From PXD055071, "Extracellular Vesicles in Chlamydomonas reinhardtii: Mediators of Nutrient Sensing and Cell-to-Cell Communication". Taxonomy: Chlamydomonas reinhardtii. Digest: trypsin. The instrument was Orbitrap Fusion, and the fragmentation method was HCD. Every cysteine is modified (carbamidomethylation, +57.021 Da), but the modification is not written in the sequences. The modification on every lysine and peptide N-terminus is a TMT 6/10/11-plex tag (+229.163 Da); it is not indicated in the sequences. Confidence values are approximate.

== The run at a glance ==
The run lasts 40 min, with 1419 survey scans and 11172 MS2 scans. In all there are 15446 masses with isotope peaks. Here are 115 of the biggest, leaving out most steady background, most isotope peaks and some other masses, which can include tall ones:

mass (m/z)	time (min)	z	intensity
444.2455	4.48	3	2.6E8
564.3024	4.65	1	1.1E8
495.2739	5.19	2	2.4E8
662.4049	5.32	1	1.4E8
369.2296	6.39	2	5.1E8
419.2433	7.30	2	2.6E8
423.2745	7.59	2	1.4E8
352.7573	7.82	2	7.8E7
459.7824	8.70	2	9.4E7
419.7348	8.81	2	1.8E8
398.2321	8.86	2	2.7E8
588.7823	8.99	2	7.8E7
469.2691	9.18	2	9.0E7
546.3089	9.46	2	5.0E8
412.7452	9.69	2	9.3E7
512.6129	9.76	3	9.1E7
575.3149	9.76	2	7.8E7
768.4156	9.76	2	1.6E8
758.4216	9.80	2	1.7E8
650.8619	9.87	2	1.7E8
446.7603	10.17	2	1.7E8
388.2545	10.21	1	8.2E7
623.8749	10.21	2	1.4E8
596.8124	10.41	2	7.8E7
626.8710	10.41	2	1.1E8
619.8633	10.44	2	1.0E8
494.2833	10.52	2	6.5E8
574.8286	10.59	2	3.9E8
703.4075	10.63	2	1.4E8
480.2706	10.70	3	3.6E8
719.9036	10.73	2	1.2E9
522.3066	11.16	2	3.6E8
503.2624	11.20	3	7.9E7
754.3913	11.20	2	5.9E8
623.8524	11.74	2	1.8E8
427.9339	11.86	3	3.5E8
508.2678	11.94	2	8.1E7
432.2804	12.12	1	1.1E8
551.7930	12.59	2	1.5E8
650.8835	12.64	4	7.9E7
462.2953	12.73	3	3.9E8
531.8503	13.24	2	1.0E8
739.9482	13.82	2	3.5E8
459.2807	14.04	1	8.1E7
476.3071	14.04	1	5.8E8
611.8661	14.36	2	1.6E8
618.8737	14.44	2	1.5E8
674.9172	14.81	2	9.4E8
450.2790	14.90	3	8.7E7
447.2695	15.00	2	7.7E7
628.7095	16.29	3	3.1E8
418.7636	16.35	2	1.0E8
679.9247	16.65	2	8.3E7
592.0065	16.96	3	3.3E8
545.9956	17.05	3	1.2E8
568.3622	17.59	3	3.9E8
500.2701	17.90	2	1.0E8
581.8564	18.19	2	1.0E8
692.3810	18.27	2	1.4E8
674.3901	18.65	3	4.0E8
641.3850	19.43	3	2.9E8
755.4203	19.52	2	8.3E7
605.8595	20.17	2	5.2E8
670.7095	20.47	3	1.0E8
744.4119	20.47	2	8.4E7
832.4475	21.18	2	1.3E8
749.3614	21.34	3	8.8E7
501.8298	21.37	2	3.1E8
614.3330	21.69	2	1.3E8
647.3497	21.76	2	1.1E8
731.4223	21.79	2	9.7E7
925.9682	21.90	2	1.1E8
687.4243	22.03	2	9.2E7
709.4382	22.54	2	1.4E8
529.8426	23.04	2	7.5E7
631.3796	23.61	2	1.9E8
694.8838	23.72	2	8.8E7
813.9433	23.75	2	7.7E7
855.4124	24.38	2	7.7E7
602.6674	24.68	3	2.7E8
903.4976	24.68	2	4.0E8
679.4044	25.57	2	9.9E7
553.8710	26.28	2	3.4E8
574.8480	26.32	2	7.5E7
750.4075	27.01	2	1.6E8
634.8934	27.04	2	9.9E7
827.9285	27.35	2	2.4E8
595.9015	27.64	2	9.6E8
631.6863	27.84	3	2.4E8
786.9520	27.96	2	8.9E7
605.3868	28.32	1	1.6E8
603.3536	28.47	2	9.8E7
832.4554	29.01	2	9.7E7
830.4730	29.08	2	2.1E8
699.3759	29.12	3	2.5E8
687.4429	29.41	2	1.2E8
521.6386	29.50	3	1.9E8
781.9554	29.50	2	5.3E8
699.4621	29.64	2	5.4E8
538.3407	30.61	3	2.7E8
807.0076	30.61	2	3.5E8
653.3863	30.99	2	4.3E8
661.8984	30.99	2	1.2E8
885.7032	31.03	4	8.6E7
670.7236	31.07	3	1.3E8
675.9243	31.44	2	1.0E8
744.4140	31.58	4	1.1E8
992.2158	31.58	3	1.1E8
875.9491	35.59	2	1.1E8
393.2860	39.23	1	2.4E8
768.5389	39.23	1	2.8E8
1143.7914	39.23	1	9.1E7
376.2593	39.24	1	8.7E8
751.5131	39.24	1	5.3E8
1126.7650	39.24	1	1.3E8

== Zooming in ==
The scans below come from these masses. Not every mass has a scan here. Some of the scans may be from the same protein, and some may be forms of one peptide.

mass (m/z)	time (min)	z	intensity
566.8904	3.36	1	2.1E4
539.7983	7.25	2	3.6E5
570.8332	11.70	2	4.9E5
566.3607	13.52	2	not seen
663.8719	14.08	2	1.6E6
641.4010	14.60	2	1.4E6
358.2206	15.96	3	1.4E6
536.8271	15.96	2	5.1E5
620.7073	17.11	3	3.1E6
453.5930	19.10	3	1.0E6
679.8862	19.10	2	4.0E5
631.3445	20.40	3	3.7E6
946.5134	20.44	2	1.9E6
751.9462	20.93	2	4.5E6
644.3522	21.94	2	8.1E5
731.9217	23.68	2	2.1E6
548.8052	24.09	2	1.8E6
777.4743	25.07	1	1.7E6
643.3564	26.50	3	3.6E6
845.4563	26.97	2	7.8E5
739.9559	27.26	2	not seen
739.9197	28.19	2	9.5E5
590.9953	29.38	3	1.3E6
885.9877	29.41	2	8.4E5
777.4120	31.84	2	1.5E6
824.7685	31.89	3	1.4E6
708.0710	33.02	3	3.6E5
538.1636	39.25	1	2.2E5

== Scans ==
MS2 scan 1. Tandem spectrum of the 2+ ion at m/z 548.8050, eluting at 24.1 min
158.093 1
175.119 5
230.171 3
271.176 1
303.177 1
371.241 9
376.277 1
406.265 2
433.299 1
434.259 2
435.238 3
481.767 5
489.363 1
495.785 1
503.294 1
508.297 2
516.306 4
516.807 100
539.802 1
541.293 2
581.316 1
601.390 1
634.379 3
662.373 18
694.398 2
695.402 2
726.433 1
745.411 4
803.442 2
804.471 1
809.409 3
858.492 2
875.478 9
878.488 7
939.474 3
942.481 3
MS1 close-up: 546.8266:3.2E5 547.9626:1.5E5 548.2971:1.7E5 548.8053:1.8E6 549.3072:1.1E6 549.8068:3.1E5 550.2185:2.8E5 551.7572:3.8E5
Assigned peaks: y1 175.119; y3 435.238; b2 434.259; b4 662.373; b5 809.409; y1-NH3 158.093; y2-NH3 271.176; y3-CH4SO 371.241; b5-CH4SO 745.411; b6-CH4SO 858.492; a2 406.265; a4 634.379; precursor-CH4SO++ 516.807; precursor-H2O++ 539.802; whole tag 230.171
Sequences that fit:
  GFLDM[+15.9949]LR (0.95)
Protein: Beta-adaptin appendage C-terminal subdomain domain-containing protein (CHLRE_11g478156v5, A0A2K3D8H2)

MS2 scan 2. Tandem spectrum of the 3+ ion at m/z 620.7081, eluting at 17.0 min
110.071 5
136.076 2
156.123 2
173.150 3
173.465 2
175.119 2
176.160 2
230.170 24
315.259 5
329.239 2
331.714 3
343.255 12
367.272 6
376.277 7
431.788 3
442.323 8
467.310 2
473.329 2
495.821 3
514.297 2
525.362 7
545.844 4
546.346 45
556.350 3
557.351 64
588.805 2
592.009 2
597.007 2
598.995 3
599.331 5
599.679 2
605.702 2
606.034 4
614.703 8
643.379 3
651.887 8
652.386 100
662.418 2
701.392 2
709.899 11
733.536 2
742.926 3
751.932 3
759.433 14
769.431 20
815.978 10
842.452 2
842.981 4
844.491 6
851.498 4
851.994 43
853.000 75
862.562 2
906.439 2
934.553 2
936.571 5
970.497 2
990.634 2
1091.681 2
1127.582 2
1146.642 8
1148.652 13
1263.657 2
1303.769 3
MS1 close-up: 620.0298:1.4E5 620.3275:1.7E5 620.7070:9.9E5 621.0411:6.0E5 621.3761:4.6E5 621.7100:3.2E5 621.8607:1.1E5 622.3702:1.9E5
Assigned peaks: y1 376.277; y2 733.536; y2++ 367.272; y3++ 431.788; y4++ 467.310; y5 990.634; y5++ 495.821; y6 1091.681; y6++ 546.346; y8 1303.769; y8++ 652.386; y9++ 709.899; y10++ 759.433; b1 343.255; b2 442.323; b3 557.351; b5 769.431; b9 1127.582; b10++ 742.926; y8-H2O++ 643.379; y9-NH3++ 701.392; a1 315.259; precursor-H2O+++ 614.703; whole tag 230.170
Sequences that fit:
  LVDPDTGAEKK (0.99)
Protein: Intraflagellar transport protein 172 (IFT172, Q5DM57)

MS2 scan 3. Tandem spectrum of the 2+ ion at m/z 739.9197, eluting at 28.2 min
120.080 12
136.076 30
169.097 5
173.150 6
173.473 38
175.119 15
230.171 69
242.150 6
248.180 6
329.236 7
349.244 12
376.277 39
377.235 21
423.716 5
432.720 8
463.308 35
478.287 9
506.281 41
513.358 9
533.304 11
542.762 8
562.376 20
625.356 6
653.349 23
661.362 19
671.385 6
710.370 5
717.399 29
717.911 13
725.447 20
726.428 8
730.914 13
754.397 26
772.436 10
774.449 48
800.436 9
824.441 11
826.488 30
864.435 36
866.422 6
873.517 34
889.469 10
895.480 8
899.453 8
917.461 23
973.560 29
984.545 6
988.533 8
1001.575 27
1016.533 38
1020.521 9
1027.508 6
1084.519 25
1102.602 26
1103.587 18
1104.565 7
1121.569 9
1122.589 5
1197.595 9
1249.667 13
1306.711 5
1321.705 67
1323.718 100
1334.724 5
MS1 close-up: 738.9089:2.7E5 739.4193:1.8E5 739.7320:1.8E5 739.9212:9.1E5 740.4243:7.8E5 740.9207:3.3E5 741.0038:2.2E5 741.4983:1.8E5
Assigned peaks: y1 376.277; y2 463.308; y3 562.376; y4 725.447; y5 826.488; y6 973.560; y7 1102.602; b1 377.235; b2 506.281; b3 653.349; b4 754.397; b5 917.461; b6 1016.533; b5-H2O 899.453; a1 349.244; a2 478.287; a3 625.356; a5 889.469; a6 988.533; precursor-H2O++ 730.914; F immonium 120.080; Y immonium 136.076; whole tag 230.171
Sequences that fit:
  FEFTYVSK (0.99)
Protein: Intraflagellar transport protein 172 (IFT172, Q5DM57)

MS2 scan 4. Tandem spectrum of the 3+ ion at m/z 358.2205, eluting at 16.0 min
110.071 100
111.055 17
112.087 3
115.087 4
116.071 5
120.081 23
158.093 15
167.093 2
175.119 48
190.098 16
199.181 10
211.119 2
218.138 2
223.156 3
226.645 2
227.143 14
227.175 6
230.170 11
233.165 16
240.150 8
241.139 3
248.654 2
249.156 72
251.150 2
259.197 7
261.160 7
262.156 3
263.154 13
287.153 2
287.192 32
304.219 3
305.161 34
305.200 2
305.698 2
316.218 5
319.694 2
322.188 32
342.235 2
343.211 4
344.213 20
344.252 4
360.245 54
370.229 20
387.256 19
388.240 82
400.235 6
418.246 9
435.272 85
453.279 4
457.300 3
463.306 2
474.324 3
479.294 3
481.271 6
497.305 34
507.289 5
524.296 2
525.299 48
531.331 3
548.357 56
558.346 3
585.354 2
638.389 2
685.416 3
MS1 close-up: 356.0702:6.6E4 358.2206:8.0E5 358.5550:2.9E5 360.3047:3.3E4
Assigned peaks: y1 175.119; y2 322.188; y3 435.272; y3++ 218.138; y4 548.357; y5 685.416; y5++ 343.211; b1 287.192; b2 388.240; b3 525.299; b3++ 263.154; b4 638.389; b4++ 319.694; y1-NH3 158.093; y2-NH3 305.161; y3-NH3 418.246; y4-NH3 531.331; b2-H2O 370.229; b3-H2O 507.289; a1 259.197; a2 360.245; a3 497.305; int. LL-CO 199.181; int. HL-CO 223.156; int. LL 227.175; int. LF-CO 233.165; int. HL 251.150; int. LF 261.160; H immonium 110.071; R-NH3 immonium 112.087; F immonium 120.081; whole tag 230.170
Sequences that fit:
  GTHLLFR (0.99)
Protein: Intraflagellar transport protein 172 (IFT172, Q5DM57)

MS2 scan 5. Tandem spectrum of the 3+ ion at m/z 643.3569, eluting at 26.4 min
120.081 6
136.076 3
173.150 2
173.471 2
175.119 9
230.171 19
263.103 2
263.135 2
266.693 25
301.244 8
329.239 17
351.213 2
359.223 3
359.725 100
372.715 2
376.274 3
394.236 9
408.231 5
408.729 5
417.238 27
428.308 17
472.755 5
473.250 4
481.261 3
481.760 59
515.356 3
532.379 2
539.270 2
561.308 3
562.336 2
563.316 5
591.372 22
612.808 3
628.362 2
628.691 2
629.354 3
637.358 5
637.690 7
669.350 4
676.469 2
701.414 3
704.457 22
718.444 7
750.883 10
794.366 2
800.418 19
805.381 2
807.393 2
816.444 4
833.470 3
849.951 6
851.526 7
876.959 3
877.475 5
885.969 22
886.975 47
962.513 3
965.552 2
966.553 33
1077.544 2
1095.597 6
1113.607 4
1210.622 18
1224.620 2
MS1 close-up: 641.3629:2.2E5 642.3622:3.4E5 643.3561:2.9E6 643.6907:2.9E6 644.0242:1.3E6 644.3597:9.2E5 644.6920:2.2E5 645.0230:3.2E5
Assigned peaks: y1 175.119; y2 532.379; y2++ 266.693; y4 718.444; y4++ 359.725; y5 833.470; y5++ 417.238; y6 962.513; y6++ 481.760; y7 1077.544; y7++ 539.270; y8 1224.620; y8++ 612.808; y9++ 669.350; y10++ 750.883; y11++ 800.418; b1 329.239; b2 428.308; b3 591.372; b4 704.457; b5 851.526; b6 966.553; b7 1095.597; b8 1210.622; b11++ 877.475; y2-NH3 515.356; y4-NH3 701.414; y4-NH3++ 351.213; y5-NH3 816.444; y5-H2O++ 408.231; y5-NH3++ 408.729; y6-H2O++ 472.755; y6-NH3++ 473.250; a1 301.244; precursor-H2O+++ 637.358; int. FD 263.103; F immonium 120.081; Y immonium 136.076; whole tag 230.171; precursor-H2O+++ M+1 637.690
Sequences that fit:
  VVYLFDEN[+0.9840]GEKR (0.99)
Protein: Intraflagellar transport protein 172 (IFT172, Q5DM57)

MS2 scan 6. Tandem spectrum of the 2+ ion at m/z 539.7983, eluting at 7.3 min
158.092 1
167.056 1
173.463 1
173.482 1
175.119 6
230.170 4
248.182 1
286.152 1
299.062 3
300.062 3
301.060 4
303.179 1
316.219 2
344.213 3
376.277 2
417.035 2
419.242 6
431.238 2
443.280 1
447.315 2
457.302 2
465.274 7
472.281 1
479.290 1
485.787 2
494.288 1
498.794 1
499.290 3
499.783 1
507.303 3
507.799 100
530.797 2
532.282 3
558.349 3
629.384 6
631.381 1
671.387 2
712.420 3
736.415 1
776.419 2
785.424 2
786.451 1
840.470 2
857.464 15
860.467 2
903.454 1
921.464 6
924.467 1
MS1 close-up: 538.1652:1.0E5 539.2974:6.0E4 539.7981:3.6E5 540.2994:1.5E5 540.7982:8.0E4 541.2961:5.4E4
Assigned peaks: y1 175.119; y2 303.179; b1 344.213; b2 457.302; b3 558.349; b4 629.384; b5 776.419; y1-NH3 158.092; y2-NH3 286.152; y6-CH4SO 671.387; b5-CH4SO 712.420; a1 316.219; precursor-CH4SO++ 507.799; precursor-H2O++ 530.797; whole tag 230.170
Sequences that fit:
  NLTAM[+15.9949]QR (0.90)
Protein: Endoplasmic reticulum transmembrane protein (CHLRE_02g108050v5, A8I3S5)

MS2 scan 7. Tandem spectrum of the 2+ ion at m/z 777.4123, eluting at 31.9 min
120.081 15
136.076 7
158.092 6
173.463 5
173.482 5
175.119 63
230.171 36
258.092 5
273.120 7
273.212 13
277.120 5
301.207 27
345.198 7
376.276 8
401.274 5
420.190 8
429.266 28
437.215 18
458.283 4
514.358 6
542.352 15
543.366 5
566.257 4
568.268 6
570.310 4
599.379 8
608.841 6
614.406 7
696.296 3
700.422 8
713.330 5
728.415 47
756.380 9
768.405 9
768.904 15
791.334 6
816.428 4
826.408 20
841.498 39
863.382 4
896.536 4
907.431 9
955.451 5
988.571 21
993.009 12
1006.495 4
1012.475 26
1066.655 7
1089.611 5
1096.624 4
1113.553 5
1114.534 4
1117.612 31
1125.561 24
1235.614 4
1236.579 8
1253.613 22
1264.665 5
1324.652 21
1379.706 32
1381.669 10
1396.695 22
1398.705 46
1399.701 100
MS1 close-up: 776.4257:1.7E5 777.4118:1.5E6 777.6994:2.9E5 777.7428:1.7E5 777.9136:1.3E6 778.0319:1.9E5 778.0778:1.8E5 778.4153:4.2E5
Assigned peaks: y1 175.119; y3 437.215; y4 566.257; y5 713.330; y6 826.408; y7 955.451; y8 1012.475; y9 1125.561; y10 1253.613; b1 301.207; b2 429.266; b3 542.352; b4 599.379; b5 728.415; b6 841.498; b7 988.571; b8 1117.612; b10 1379.706; y1-NH3 158.092; y2-NH3 273.120; y3-NH3 420.190; y5-NH3 696.296; y10-H2O 1235.614; y10-NH3 1236.579; a1 273.212; a2 401.274; a3 514.358; a5 700.422; a8 1089.611; precursor-H2O++ 768.405; precursor-NH3++ 768.904; int. FE 277.120; F immonium 120.081; whole tag 230.171
Sequences that fit:
  AQLGEIFEFDR (0.99)
Protein: Photosystem II CP47 reaction center protein (psbB, P37255)

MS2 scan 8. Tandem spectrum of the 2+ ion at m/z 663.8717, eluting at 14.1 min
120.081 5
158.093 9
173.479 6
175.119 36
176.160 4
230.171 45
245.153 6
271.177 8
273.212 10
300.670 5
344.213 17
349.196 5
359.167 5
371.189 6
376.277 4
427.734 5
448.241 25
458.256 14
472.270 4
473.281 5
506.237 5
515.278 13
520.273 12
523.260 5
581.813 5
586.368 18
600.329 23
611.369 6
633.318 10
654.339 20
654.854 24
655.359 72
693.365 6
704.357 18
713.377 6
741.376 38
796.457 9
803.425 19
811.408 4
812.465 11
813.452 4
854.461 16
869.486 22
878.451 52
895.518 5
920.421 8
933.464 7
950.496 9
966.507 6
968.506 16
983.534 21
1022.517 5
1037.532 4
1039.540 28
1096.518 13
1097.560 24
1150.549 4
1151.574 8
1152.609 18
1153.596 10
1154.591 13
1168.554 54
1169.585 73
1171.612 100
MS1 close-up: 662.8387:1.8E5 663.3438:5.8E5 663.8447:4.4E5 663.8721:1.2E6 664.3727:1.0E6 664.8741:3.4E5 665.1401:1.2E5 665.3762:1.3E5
Assigned peaks: y1 175.119; y4 473.281; y5 586.368; y7 812.465; y8 869.486; y9 983.534; b1 344.213; b2 458.256; b3 515.278; b5 741.376; b6 854.461; b7 968.506; b8 1039.540; y1-NH3 158.093; y2-NH3 271.177; y9-NH3 966.507; b7-H2O 950.496; b8-NH3 1022.517; a5 713.377; precursor-NH3++ 655.359; whole tag 230.171
Sequences that fit:
  NNGPELNAIR (0.99)
Protein: Intraflagellar transport protein 172 (IFT172, Q5DM57)

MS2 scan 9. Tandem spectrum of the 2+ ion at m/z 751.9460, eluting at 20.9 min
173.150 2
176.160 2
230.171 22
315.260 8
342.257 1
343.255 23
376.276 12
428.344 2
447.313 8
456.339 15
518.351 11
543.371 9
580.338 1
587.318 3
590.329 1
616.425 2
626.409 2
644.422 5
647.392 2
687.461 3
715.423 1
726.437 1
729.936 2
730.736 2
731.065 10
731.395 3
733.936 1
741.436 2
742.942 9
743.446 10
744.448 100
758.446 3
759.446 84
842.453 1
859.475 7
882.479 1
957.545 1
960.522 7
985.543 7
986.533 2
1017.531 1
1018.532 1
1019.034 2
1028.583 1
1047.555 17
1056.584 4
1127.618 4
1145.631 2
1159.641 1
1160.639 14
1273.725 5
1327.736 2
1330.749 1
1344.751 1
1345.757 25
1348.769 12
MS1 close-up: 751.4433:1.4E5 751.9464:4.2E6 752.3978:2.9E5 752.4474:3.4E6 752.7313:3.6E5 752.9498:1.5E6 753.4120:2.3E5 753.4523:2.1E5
Assigned peaks: y1 376.276; y2 447.313; y3 518.351; y4 647.392; y5 744.448; y6 859.475; y7 960.522; y8 1047.555; y9 1160.639; b1 343.255; b2 456.339; b3 543.371; b4 644.422; b5 759.446; b7 985.543; b8 1056.584; b9 1127.618; y5-H2O 726.437; y6-NH3 842.453; b4-H2O 626.409; b5-H2O 741.436; a1 315.260; a2 428.344; a4 616.425; a7 957.545; a8 1028.583; precursor-H2O++ 742.942; whole tag 230.171; precursor-H2O++ M+1 743.446
Sequences that fit:
  LLSTDPEAAK (0.99)
Protein: Beta-adaptin appendage C-terminal subdomain domain-containing protein (CHLRE_11g478156v5, A0A2K3D8H2)

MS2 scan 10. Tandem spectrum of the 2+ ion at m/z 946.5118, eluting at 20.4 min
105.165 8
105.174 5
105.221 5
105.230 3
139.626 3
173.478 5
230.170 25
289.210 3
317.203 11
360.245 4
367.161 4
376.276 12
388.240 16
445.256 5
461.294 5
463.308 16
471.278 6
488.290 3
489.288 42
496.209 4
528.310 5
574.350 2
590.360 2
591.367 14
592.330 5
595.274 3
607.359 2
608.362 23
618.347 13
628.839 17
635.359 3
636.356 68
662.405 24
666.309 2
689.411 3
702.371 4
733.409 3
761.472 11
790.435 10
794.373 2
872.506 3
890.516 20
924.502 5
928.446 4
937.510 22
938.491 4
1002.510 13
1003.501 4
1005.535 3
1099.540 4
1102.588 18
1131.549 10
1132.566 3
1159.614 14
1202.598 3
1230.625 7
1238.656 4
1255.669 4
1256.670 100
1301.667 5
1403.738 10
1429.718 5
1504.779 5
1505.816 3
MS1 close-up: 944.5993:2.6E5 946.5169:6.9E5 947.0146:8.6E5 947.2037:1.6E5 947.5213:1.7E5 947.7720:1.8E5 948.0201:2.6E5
Assigned peaks: y1 376.276; y2 463.308; y3 591.367; y4 662.405; y5 761.472; y6 890.516; y7 1005.535; y8 1102.588; y9 1159.614; y10 1256.670; y10++ 628.839; y11 1403.738; y11++ 702.371; y12 1504.779; b1 317.203; b2 388.240; b3 489.288; b4 636.356; b5 733.409; b6 790.435; b8 1002.510; b9 1131.549; b10 1230.625; b11 1301.667; b12 1429.718; y6-H2O 872.506; y10-H2O 1238.656; b3-H2O 471.278; b4-H2O 618.347; a1 289.210; a2 360.245; a3 461.294; a4 608.362; precursor-H2O++ 937.510; int. PGPD 367.161; int. PGPDEV 595.274; whole tag 230.170
Sequences that fit:
  SATFPGPDEVAQSK (0.99)
Protein: Uncharacterized protein (CHLRE_17g708350v5, A8IR86)

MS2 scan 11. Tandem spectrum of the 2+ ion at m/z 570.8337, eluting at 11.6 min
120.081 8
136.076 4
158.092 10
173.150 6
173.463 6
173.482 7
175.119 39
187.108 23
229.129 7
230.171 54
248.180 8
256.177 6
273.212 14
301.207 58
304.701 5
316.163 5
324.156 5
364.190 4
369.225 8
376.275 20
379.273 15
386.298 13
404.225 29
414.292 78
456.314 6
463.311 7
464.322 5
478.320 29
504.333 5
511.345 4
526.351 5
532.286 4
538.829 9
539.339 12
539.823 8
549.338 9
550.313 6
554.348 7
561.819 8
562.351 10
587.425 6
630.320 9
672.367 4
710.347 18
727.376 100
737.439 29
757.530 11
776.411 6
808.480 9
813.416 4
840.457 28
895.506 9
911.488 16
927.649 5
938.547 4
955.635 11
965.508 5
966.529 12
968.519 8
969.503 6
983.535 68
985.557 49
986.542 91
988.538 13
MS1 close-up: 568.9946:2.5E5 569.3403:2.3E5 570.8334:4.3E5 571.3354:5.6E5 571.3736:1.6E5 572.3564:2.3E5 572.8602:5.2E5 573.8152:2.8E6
Assigned peaks: y1 175.119; y4 404.225; y6 630.320; y7 727.376; y7++ 364.190; y8 840.457; b1 301.207; b2 414.292; b3 511.345; b5 737.439; b6 808.480; b7 895.506; y1-NH3 158.092; y2-NH3 229.129; y3-NH3 316.163; y7-NH3 710.347; a1 273.212; a2 386.298; int. PPE 324.156; whole tag 230.171
Sequences that fit:
  ALPPEASAR (0.99)
Protein: Beta-adaptin appendage C-terminal subdomain domain-containing protein (CHLRE_11g478156v5, A0A2K3D8H2)

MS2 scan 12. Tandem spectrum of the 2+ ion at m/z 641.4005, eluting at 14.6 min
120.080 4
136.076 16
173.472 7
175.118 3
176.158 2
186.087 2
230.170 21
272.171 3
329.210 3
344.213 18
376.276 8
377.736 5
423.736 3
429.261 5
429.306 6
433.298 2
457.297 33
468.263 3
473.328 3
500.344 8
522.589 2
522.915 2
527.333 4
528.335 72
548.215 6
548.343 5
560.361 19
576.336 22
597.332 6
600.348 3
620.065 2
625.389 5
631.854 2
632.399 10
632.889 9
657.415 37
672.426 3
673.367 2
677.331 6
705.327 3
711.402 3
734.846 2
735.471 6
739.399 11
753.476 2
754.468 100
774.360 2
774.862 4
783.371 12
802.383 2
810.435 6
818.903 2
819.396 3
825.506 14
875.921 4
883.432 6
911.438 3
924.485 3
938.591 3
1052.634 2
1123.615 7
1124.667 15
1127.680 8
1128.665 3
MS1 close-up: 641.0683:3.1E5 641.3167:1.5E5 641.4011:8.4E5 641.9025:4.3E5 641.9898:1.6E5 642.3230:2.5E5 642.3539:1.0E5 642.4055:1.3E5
Assigned peaks: y1 376.276; y3 560.361; y4 657.415; y4++ 329.210; y5 754.468; y5++ 377.736; y6 825.506; y7 938.591; b1 344.213; b2 457.297; b3 528.335; b4 625.389; a2 429.306; a3 500.344; precursor-H2O++ 632.399; precursor-NH3++ 632.889; whole tag 230.170
Sequences that fit:
  NLAPPPSK (0.99)
Protein: Laccase (CHLRE_01g031500v5, A0A2K3E6T3)

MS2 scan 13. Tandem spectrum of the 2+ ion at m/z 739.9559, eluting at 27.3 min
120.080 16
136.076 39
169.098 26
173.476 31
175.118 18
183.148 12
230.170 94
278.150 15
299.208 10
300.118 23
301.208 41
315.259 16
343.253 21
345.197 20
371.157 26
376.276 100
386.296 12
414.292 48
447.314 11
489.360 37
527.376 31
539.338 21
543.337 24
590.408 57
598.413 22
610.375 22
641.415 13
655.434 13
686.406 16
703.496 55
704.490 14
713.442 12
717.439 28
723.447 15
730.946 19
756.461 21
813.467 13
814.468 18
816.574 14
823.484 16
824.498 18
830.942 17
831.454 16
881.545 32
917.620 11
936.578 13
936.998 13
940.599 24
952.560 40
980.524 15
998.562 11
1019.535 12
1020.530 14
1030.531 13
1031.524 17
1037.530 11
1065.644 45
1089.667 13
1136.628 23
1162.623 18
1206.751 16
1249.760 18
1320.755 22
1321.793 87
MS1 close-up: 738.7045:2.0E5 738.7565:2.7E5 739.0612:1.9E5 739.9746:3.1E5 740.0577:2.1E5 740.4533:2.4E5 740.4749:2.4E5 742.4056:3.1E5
Assigned peaks: y1 376.276; y5 823.484; y6 936.578; b1 343.253; b2 414.292; b3 543.337; b5 713.442; a1 315.259; a2 386.296; precursor-H2O++ 730.946; Y immonium 136.076; whole tag 230.170
Sequences that fit:
  IAELGLYNK (0.95)
Protein: C-type lectin domain-containing protein (CHLRE_03g156200v5, A0A2K3DW16)
Apparently also in the isolation window: AIIAGTLAYK/2 at m/z 739.97, with b3 527.376; y2 539.338; b4 598.413; y3 610.375; b5 655.434; b8 940.599

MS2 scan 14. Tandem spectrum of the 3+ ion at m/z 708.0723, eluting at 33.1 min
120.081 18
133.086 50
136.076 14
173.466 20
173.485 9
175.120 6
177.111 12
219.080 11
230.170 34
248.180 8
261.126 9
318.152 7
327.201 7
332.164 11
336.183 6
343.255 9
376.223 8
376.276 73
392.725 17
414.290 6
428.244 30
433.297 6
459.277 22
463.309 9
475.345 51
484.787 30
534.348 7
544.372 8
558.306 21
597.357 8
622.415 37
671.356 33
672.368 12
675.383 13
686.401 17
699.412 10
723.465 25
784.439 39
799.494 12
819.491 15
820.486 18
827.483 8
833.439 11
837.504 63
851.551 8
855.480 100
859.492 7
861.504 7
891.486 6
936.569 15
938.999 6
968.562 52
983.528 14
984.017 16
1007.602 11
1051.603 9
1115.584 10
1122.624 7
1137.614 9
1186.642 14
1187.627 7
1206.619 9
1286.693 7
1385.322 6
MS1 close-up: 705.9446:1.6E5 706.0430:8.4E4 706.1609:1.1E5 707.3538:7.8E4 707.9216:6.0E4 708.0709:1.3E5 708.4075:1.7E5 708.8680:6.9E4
Assigned peaks: y1 376.276; y2 475.345; y3 622.415; y4 723.465; y5 837.504; y6 936.569; y7 1007.602; b2 459.277; b4 671.356; b5 784.439; b6 855.480; b7 968.562; b8 1115.584; b9 1186.642; y5-H2O 819.491; y5-NH3 820.486; y8-NH3 1137.614; b8-CH4SO 1051.603; a6 827.483; int. M[+15.9949]A 219.080; int. IM[+15.9949] 261.126; int. AIM[+15.9949] 332.164; F immonium 120.081; whole tag 230.170
Sequences that fit:
  TQPDLAIM[+15.9949]AVNTFVK (0.99)
Protein: Beta-adaptin appendage C-terminal subdomain domain-containing protein (CHLRE_11g478156v5, A0A2K3D8H2)

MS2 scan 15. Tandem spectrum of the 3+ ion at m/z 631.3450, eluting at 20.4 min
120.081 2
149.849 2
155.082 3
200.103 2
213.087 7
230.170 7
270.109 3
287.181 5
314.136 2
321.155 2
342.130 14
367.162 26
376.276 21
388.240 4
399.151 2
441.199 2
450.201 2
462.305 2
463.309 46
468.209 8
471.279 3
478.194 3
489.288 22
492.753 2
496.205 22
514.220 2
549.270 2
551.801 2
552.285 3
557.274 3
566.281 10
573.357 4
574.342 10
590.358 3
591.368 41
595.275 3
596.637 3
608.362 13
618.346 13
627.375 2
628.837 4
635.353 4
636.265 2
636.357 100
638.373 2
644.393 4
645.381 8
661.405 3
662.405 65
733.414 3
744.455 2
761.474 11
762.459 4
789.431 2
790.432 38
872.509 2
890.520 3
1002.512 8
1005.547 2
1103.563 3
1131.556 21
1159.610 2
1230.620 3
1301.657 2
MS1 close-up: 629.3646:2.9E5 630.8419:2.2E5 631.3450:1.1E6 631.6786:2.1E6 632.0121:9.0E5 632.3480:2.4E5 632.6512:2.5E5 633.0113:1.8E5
Same neutral mass as scan 10, at another charge and at about the same time. Recurring here: scan 10's y2, y3, y4, y5, y6, y7, y9 and y10++.
Assigned peaks: y1 376.276; y2 463.309; y3 591.368; y4 662.405; y5 761.474; y6 890.520; y7 1005.547; y8++ 551.801; y9 1159.610; y10++ 628.837; b2 388.240; b3 489.288; b4 636.357; b5 733.414; b6 790.432; b8 1002.512; b9 1131.556; b10 1230.620; b11 1301.657; y3-H2O 573.357; y3-NH3 574.342; y3-H2O++ 287.181; y4-H2O 644.393; y4-NH3 645.381; y6-H2O 872.509; b3-H2O 471.279; b4-H2O 618.346; a4 608.362; a9 1103.563; int. PG 155.082; int. AQ 200.103; int. PD 213.087; int. GPD 270.109; int. PDE 342.130; int. PGPD 367.162; int. GPDE 399.151; int. PDEV 441.199; int. PGPDE 496.205; int. PGPDEV 595.275; F immonium 120.081; whole tag 230.170
Sequences that fit:
  SATFPGPDEVAQSK (0.99)
Protein: Uncharacterized protein (CHLRE_17g708350v5, A8IR86)

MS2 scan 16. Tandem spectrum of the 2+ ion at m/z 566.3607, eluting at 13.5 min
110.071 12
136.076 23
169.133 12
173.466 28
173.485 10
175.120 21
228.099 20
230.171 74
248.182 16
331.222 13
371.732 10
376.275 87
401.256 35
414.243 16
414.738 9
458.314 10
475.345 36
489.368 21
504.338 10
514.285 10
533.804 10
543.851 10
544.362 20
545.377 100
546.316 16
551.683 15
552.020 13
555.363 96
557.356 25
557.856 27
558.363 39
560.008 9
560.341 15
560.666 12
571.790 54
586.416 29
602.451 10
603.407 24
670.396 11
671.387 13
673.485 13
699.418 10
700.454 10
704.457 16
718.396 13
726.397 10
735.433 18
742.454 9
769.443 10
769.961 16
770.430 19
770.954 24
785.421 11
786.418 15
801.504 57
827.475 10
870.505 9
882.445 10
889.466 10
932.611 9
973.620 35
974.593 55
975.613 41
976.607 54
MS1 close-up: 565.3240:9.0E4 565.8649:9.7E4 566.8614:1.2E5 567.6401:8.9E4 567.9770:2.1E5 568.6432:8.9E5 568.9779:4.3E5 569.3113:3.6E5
Assigned peaks: -
Sequences that fit: not identified

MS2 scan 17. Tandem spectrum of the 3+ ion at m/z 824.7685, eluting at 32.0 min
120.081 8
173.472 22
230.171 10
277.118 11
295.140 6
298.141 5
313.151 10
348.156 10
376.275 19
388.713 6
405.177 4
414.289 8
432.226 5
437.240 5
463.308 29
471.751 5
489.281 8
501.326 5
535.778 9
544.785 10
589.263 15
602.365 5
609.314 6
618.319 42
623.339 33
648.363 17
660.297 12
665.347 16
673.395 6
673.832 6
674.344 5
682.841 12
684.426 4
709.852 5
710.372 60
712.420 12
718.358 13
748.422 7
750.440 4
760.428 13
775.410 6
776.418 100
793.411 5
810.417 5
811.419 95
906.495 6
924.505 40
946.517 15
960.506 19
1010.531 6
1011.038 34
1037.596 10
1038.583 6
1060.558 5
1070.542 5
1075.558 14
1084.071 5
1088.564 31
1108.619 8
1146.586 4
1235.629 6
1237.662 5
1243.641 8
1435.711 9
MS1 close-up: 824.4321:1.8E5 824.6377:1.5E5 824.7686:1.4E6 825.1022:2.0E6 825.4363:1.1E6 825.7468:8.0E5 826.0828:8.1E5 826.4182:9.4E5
Assigned peaks: y1 376.275; y2 463.308; y3 623.339; y4 710.372; y5 811.419; y6 924.505; y7 1037.596; y8 1108.619; y9 1237.662; b2 414.289; b3 501.326; b4 648.363; b5 776.418; b7 960.506; b8 1088.564; b9 1235.629; b11 1435.711; y5-H2O 793.411; y6-H2O 906.495; b5-CH4SO 712.420; b8-H2O 1070.542; a5 748.422; int. FE 277.118; int. QPS-H2O 295.140; int. QPS 313.151; int. FEA 348.156; int. QFE 405.177; int. PSQFE 589.263; int. PSQFEA 660.297; F immonium 120.081; whole tag 230.171
Sequences that fit:
  ALSM[+15.9949]QPSQFEALLTSCSK (0.99)
Protein: Pherophorin domain-containing protein (CHLRE_11g468800v5, A0A2K3D874)

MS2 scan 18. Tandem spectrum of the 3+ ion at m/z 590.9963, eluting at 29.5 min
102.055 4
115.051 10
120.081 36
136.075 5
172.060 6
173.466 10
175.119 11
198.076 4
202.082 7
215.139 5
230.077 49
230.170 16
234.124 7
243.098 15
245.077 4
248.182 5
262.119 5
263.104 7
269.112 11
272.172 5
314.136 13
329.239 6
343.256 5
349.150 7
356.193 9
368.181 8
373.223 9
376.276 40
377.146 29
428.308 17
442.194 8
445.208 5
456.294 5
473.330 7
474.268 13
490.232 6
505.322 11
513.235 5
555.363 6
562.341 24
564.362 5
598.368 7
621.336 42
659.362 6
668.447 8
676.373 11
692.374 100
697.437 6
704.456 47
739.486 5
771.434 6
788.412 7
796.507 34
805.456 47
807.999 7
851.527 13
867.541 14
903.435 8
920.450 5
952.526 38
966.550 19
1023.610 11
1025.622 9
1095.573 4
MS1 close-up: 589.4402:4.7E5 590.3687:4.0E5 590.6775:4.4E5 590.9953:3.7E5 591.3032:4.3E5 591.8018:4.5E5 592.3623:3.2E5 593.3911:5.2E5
Against scan 5, this peptide measures about 157.08 Da lighter. Recurring here: that scan's b1, b2, b4, b5 and b6. Shifted by that mass: scan 5's y5 to 676.373 (y4 here), y7 to 920.450 (y6 here).
Assigned peaks: y1 376.276; y2 505.322; y3 562.341; y4 676.373; y6 920.450; b1 329.239; b2 428.308; b4 704.456; b5 851.527; b6 966.550; y4-NH3 659.362; y5-NH3 788.412; y6-NH3 903.435; E immonium 102.055; F immonium 120.081; Y immonium 136.075; whole tag 230.170
Sequences that fit:
  VVYLFDENGEK (0.99)
Protein: Intraflagellar transport protein 172 (IFT172, Q5DM57)

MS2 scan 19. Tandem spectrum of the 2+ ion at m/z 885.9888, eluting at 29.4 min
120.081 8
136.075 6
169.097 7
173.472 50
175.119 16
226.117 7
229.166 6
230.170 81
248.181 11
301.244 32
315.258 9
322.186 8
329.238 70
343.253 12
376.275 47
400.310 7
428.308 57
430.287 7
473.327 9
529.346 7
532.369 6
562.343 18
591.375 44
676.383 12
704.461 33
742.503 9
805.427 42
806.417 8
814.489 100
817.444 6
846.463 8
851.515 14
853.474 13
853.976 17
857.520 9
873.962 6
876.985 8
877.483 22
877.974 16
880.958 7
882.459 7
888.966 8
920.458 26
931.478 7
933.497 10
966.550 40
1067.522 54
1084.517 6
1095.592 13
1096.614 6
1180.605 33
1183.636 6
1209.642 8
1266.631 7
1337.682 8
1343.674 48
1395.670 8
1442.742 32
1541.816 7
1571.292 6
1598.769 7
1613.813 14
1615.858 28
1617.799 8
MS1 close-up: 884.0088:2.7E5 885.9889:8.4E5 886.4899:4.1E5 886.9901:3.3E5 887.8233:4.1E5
The same neutral mass as scan 18, at another charge and at about the same time. Recurring here: that scan's b2, b4, b5, b6, y1, y3, y4 and y6.
Assigned peaks: y1 376.275; y3 562.343; y4 676.383; y5 805.427; y6 920.458; y7 1067.522; y8 1180.605; y9 1343.674; y10 1442.742; b1 329.238; b2 428.308; b3 591.375; b4 704.461; b5 851.515; b6 966.550; b7 1095.592; b8 1209.642; a1 301.244; a2 400.310; precursor-H2O++ 876.985; precursor-NH3++ 877.483; F immonium 120.081; Y immonium 136.075; whole tag 230.170
Sequences that fit:
  VVYLFDENGEK (0.99)
Protein: Intraflagellar transport protein 172 (IFT172, Q5DM57)

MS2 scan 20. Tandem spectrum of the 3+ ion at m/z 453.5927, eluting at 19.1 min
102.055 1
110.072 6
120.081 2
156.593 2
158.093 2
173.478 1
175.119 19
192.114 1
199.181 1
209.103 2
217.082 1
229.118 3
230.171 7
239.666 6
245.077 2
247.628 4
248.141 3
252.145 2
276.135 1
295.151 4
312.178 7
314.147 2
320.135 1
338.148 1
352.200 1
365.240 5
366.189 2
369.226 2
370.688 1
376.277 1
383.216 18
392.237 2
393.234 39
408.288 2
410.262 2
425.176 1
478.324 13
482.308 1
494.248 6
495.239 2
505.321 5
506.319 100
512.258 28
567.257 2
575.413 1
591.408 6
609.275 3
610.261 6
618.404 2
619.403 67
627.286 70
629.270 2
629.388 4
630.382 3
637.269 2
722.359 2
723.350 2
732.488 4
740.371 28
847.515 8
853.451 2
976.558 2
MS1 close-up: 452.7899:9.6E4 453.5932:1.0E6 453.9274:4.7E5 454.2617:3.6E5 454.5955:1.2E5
Assigned peaks: y1 175.119; y2 312.178; y2++ 156.593; y3 383.216; y3++ 192.114; y4 512.258; y5 627.286; y5++ 314.147; y6 740.371; y6++ 370.688; y7 853.451; b1 393.234; b2 506.319; b3 619.403; b4 732.488; b5 847.515; b6 976.558; y1-NH3 158.093; y2-NH3 295.151; y3-NH3 366.189; y4-H2O 494.248; y4-H2O++ 247.628; y5-H2O 609.275; y5-NH3 610.261; y6-H2O 722.359; y6-NH3 723.350; a1 365.240; a2 478.324; a3 591.408; int. AH 209.103; int. DE-CO 217.082; int. ID 229.118; int. DE 245.077; int. EAH-H2O 320.135; int. EAH 338.148; E immonium 102.055; H immonium 110.072; whole tag 230.171
Sequences that fit:
  YIIIDEAHR (0.99)
Protein: Chromatin-remodelling complex ATPase ISWI2 (CHLRE_12g508150v5, Q4JLR9)

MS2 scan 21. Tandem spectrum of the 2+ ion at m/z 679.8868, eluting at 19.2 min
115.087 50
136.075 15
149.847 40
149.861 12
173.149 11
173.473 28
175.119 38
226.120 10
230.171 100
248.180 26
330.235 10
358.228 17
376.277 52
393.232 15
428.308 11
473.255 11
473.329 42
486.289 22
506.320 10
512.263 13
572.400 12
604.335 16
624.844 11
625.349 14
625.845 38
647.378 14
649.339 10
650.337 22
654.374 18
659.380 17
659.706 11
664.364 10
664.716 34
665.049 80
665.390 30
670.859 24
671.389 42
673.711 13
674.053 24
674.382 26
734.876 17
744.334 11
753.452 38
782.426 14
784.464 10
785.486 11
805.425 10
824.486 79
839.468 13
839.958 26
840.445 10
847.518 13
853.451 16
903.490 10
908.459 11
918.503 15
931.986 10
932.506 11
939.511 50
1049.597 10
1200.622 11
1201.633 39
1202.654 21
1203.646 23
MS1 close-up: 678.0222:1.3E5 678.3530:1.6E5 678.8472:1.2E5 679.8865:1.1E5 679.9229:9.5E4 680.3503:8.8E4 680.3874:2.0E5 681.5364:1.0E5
The same neutral mass as scan 20, in a different charge state and at about the same time. Shared peaks include scan 20's b1, b2, b5, y1, y4 and y7.
Assigned peaks: y1 175.119; y4 512.263; y7 853.451; b1 393.232; b2 506.320; b5 847.518; Y immonium 136.075; whole tag 230.171
Sequences that fit:
  YIIIDEAHR (0.90)
Protein: Chromatin-remodelling complex ATPase ISWI2 (CHLRE_12g508150v5, Q4JLR9)

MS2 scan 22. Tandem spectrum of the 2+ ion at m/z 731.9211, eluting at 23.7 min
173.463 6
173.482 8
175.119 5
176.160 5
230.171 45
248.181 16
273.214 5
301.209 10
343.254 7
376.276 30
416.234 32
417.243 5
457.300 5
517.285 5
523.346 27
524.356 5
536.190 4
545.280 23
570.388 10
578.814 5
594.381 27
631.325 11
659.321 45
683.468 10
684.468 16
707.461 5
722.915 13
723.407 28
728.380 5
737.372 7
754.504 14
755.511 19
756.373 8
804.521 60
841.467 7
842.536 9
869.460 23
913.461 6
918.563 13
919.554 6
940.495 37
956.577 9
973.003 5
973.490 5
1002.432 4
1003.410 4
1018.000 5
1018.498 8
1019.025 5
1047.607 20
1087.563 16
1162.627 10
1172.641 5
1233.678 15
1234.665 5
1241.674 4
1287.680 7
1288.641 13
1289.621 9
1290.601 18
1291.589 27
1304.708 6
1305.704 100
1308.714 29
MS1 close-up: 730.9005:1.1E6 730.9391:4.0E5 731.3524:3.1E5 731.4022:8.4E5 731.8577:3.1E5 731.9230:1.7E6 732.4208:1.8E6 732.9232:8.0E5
Assigned peaks: y1 376.276; y2 523.346; y3 594.381; y4 707.461; y5 804.521; y6 918.563; y7 1047.607; y8 1162.627; b1 301.209; b2 416.234; b3 545.280; b4 659.321; b5 756.373; b6 869.460; b7 940.495; b8 1087.563; a1 273.214; a3 517.285; a4 631.325; a5 728.380; a6 841.467; precursor-H2O++ 722.915; precursor-NH3++ 723.407; whole tag 230.171
Sequences that fit:
  ADENPLAFK (0.99)
Protein: C-type lectin domain-containing protein (CHLRE_03g156200v5, A0A2K3DW16)

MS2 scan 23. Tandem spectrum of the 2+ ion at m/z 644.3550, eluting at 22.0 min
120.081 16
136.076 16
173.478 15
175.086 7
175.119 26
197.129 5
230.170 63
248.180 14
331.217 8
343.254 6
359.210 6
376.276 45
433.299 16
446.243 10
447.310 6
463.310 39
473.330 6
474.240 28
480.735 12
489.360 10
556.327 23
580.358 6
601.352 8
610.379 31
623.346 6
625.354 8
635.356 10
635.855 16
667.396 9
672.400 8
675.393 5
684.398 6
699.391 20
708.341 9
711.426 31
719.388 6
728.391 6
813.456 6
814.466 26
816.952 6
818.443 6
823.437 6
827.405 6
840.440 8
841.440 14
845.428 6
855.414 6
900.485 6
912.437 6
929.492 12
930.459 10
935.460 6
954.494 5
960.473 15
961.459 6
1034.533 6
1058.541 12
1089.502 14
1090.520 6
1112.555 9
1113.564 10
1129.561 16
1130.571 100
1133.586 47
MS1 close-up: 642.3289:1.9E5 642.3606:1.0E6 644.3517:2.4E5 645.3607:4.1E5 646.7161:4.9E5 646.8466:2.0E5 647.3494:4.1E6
Assigned peaks: y1 376.276; y2 433.299; y3 580.358; y4 667.396; y5 814.466; y6 929.492; b1 359.210; b2 474.240; b4 708.341; b5 855.414; b6 912.437; a1 331.217; a2 446.243; precursor-H2O++ 635.356; F immonium 120.081; whole tag 230.170; precursor-H2O++ M+1 635.855
Sequences that fit:
  EDFSFGK (0.99)
Protein: Pherophorin domain-containing protein (CHLRE_11g468800v5, A0A2K3D874)

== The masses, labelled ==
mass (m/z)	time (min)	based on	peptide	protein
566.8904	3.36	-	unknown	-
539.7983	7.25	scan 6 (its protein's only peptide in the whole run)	NLTAM[+15.9949]QR	Endoplasmic reticulum transmembrane protein (A8I3S5) (rests on one peptide)
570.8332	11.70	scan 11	ALPPEASAR	Beta-adaptin appendage C-terminal subdomain domain-containing protein (A0A2K3D8H2)
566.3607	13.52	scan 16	unknown	-
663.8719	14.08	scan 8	NNGPELNAIR	IFT172
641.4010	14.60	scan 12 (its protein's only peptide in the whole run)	NLAPPPSK	Laccase (A0A2K3E6T3) (rests on one peptide)
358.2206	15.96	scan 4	GTHLLFR	IFT172
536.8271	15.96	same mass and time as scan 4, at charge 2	GTHLLFR	IFT172
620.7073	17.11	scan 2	LVDPDTGAEKK	IFT172
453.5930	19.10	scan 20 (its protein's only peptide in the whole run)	YIIIDEAHR	Chromatin-remodelling complex ATPase ISWI2 (Q4JLR9) (rests on one peptide)
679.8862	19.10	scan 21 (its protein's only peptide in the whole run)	YIIIDEAHR	Chromatin-remodelling complex ATPase ISWI2 (Q4JLR9) (rests on one peptide)
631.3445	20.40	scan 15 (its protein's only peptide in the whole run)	SATFPGPDEVAQSK	Uncharacterized protein (A8IR86) (rests on one peptide)
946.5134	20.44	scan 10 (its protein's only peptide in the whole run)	SATFPGPDEVAQSK	Uncharacterized protein (A8IR86) (rests on one peptide)
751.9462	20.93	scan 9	LLSTDPEAAK	Beta-adaptin appendage C-terminal subdomain domain-containing protein (A0A2K3D8H2)
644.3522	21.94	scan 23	EDFSFGK	Pherophorin domain-containing protein (A0A2K3D874)
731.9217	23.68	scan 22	ADENPLAFK	C-type lectin domain-containing protein (A0A2K3DW16)
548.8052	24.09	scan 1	GFLDM[+15.9949]LR	Beta-adaptin appendage C-terminal subdomain domain-containing protein (A0A2K3D8H2)
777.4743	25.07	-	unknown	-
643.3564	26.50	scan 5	VVYLFDEN[+0.9840]GEKR	IFT172
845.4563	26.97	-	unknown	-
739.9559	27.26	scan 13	IAELGLYNK	C-type lectin domain-containing protein (A0A2K3DW16)
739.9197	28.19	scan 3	FEFTYVSK	IFT172
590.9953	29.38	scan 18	VVYLFDENGEK	IFT172
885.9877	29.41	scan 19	VVYLFDENGEK	IFT172
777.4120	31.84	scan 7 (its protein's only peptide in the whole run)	AQLGEIFEFDR	psbB (rests on one peptide)
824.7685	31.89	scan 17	ALSM[+15.9949]QPSQFEALLTSCSK	Pherophorin domain-containing protein (A0A2K3D874)
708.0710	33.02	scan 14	TQPDLAIM[+15.9949]AVNTFVK	Beta-adaptin appendage C-terminal subdomain domain-containing protein (A0A2K3D8H2)
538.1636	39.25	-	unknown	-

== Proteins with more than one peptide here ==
- Scans 1, 9, 11 and 14: 4 peptides of Beta-adaptin appendage C-terminal subdomain domain-containing protein (CHLRE_11g478156v5, A0A2K3D8H2). These scans cover residues 79-93, 160-166, 428-437 and 761-769 of its 859 residues.
- Scans 2, 3, 4, 5, 8, 18 and 19: 6 peptides of Intraflagellar transport protein 172 (IFT172, Q5DM57). These scans cover residues 39-50, 94-104, 331-338, 501-507 and 1722-1731 of its 1755 residues.
- Scans 13 and 22: 2 peptides of C-type lectin domain-containing protein (CHLRE_03g156200v5, A0A2K3DW16). These scans cover residues 349-357 and 547-555 of its 597 residues.
- Scans 17 and 23: 2 peptides of Pherophorin domain-containing protein (CHLRE_11g468800v5, A0A2K3D874). These scans cover residues 125-131 and 259-276 of its 469 residues.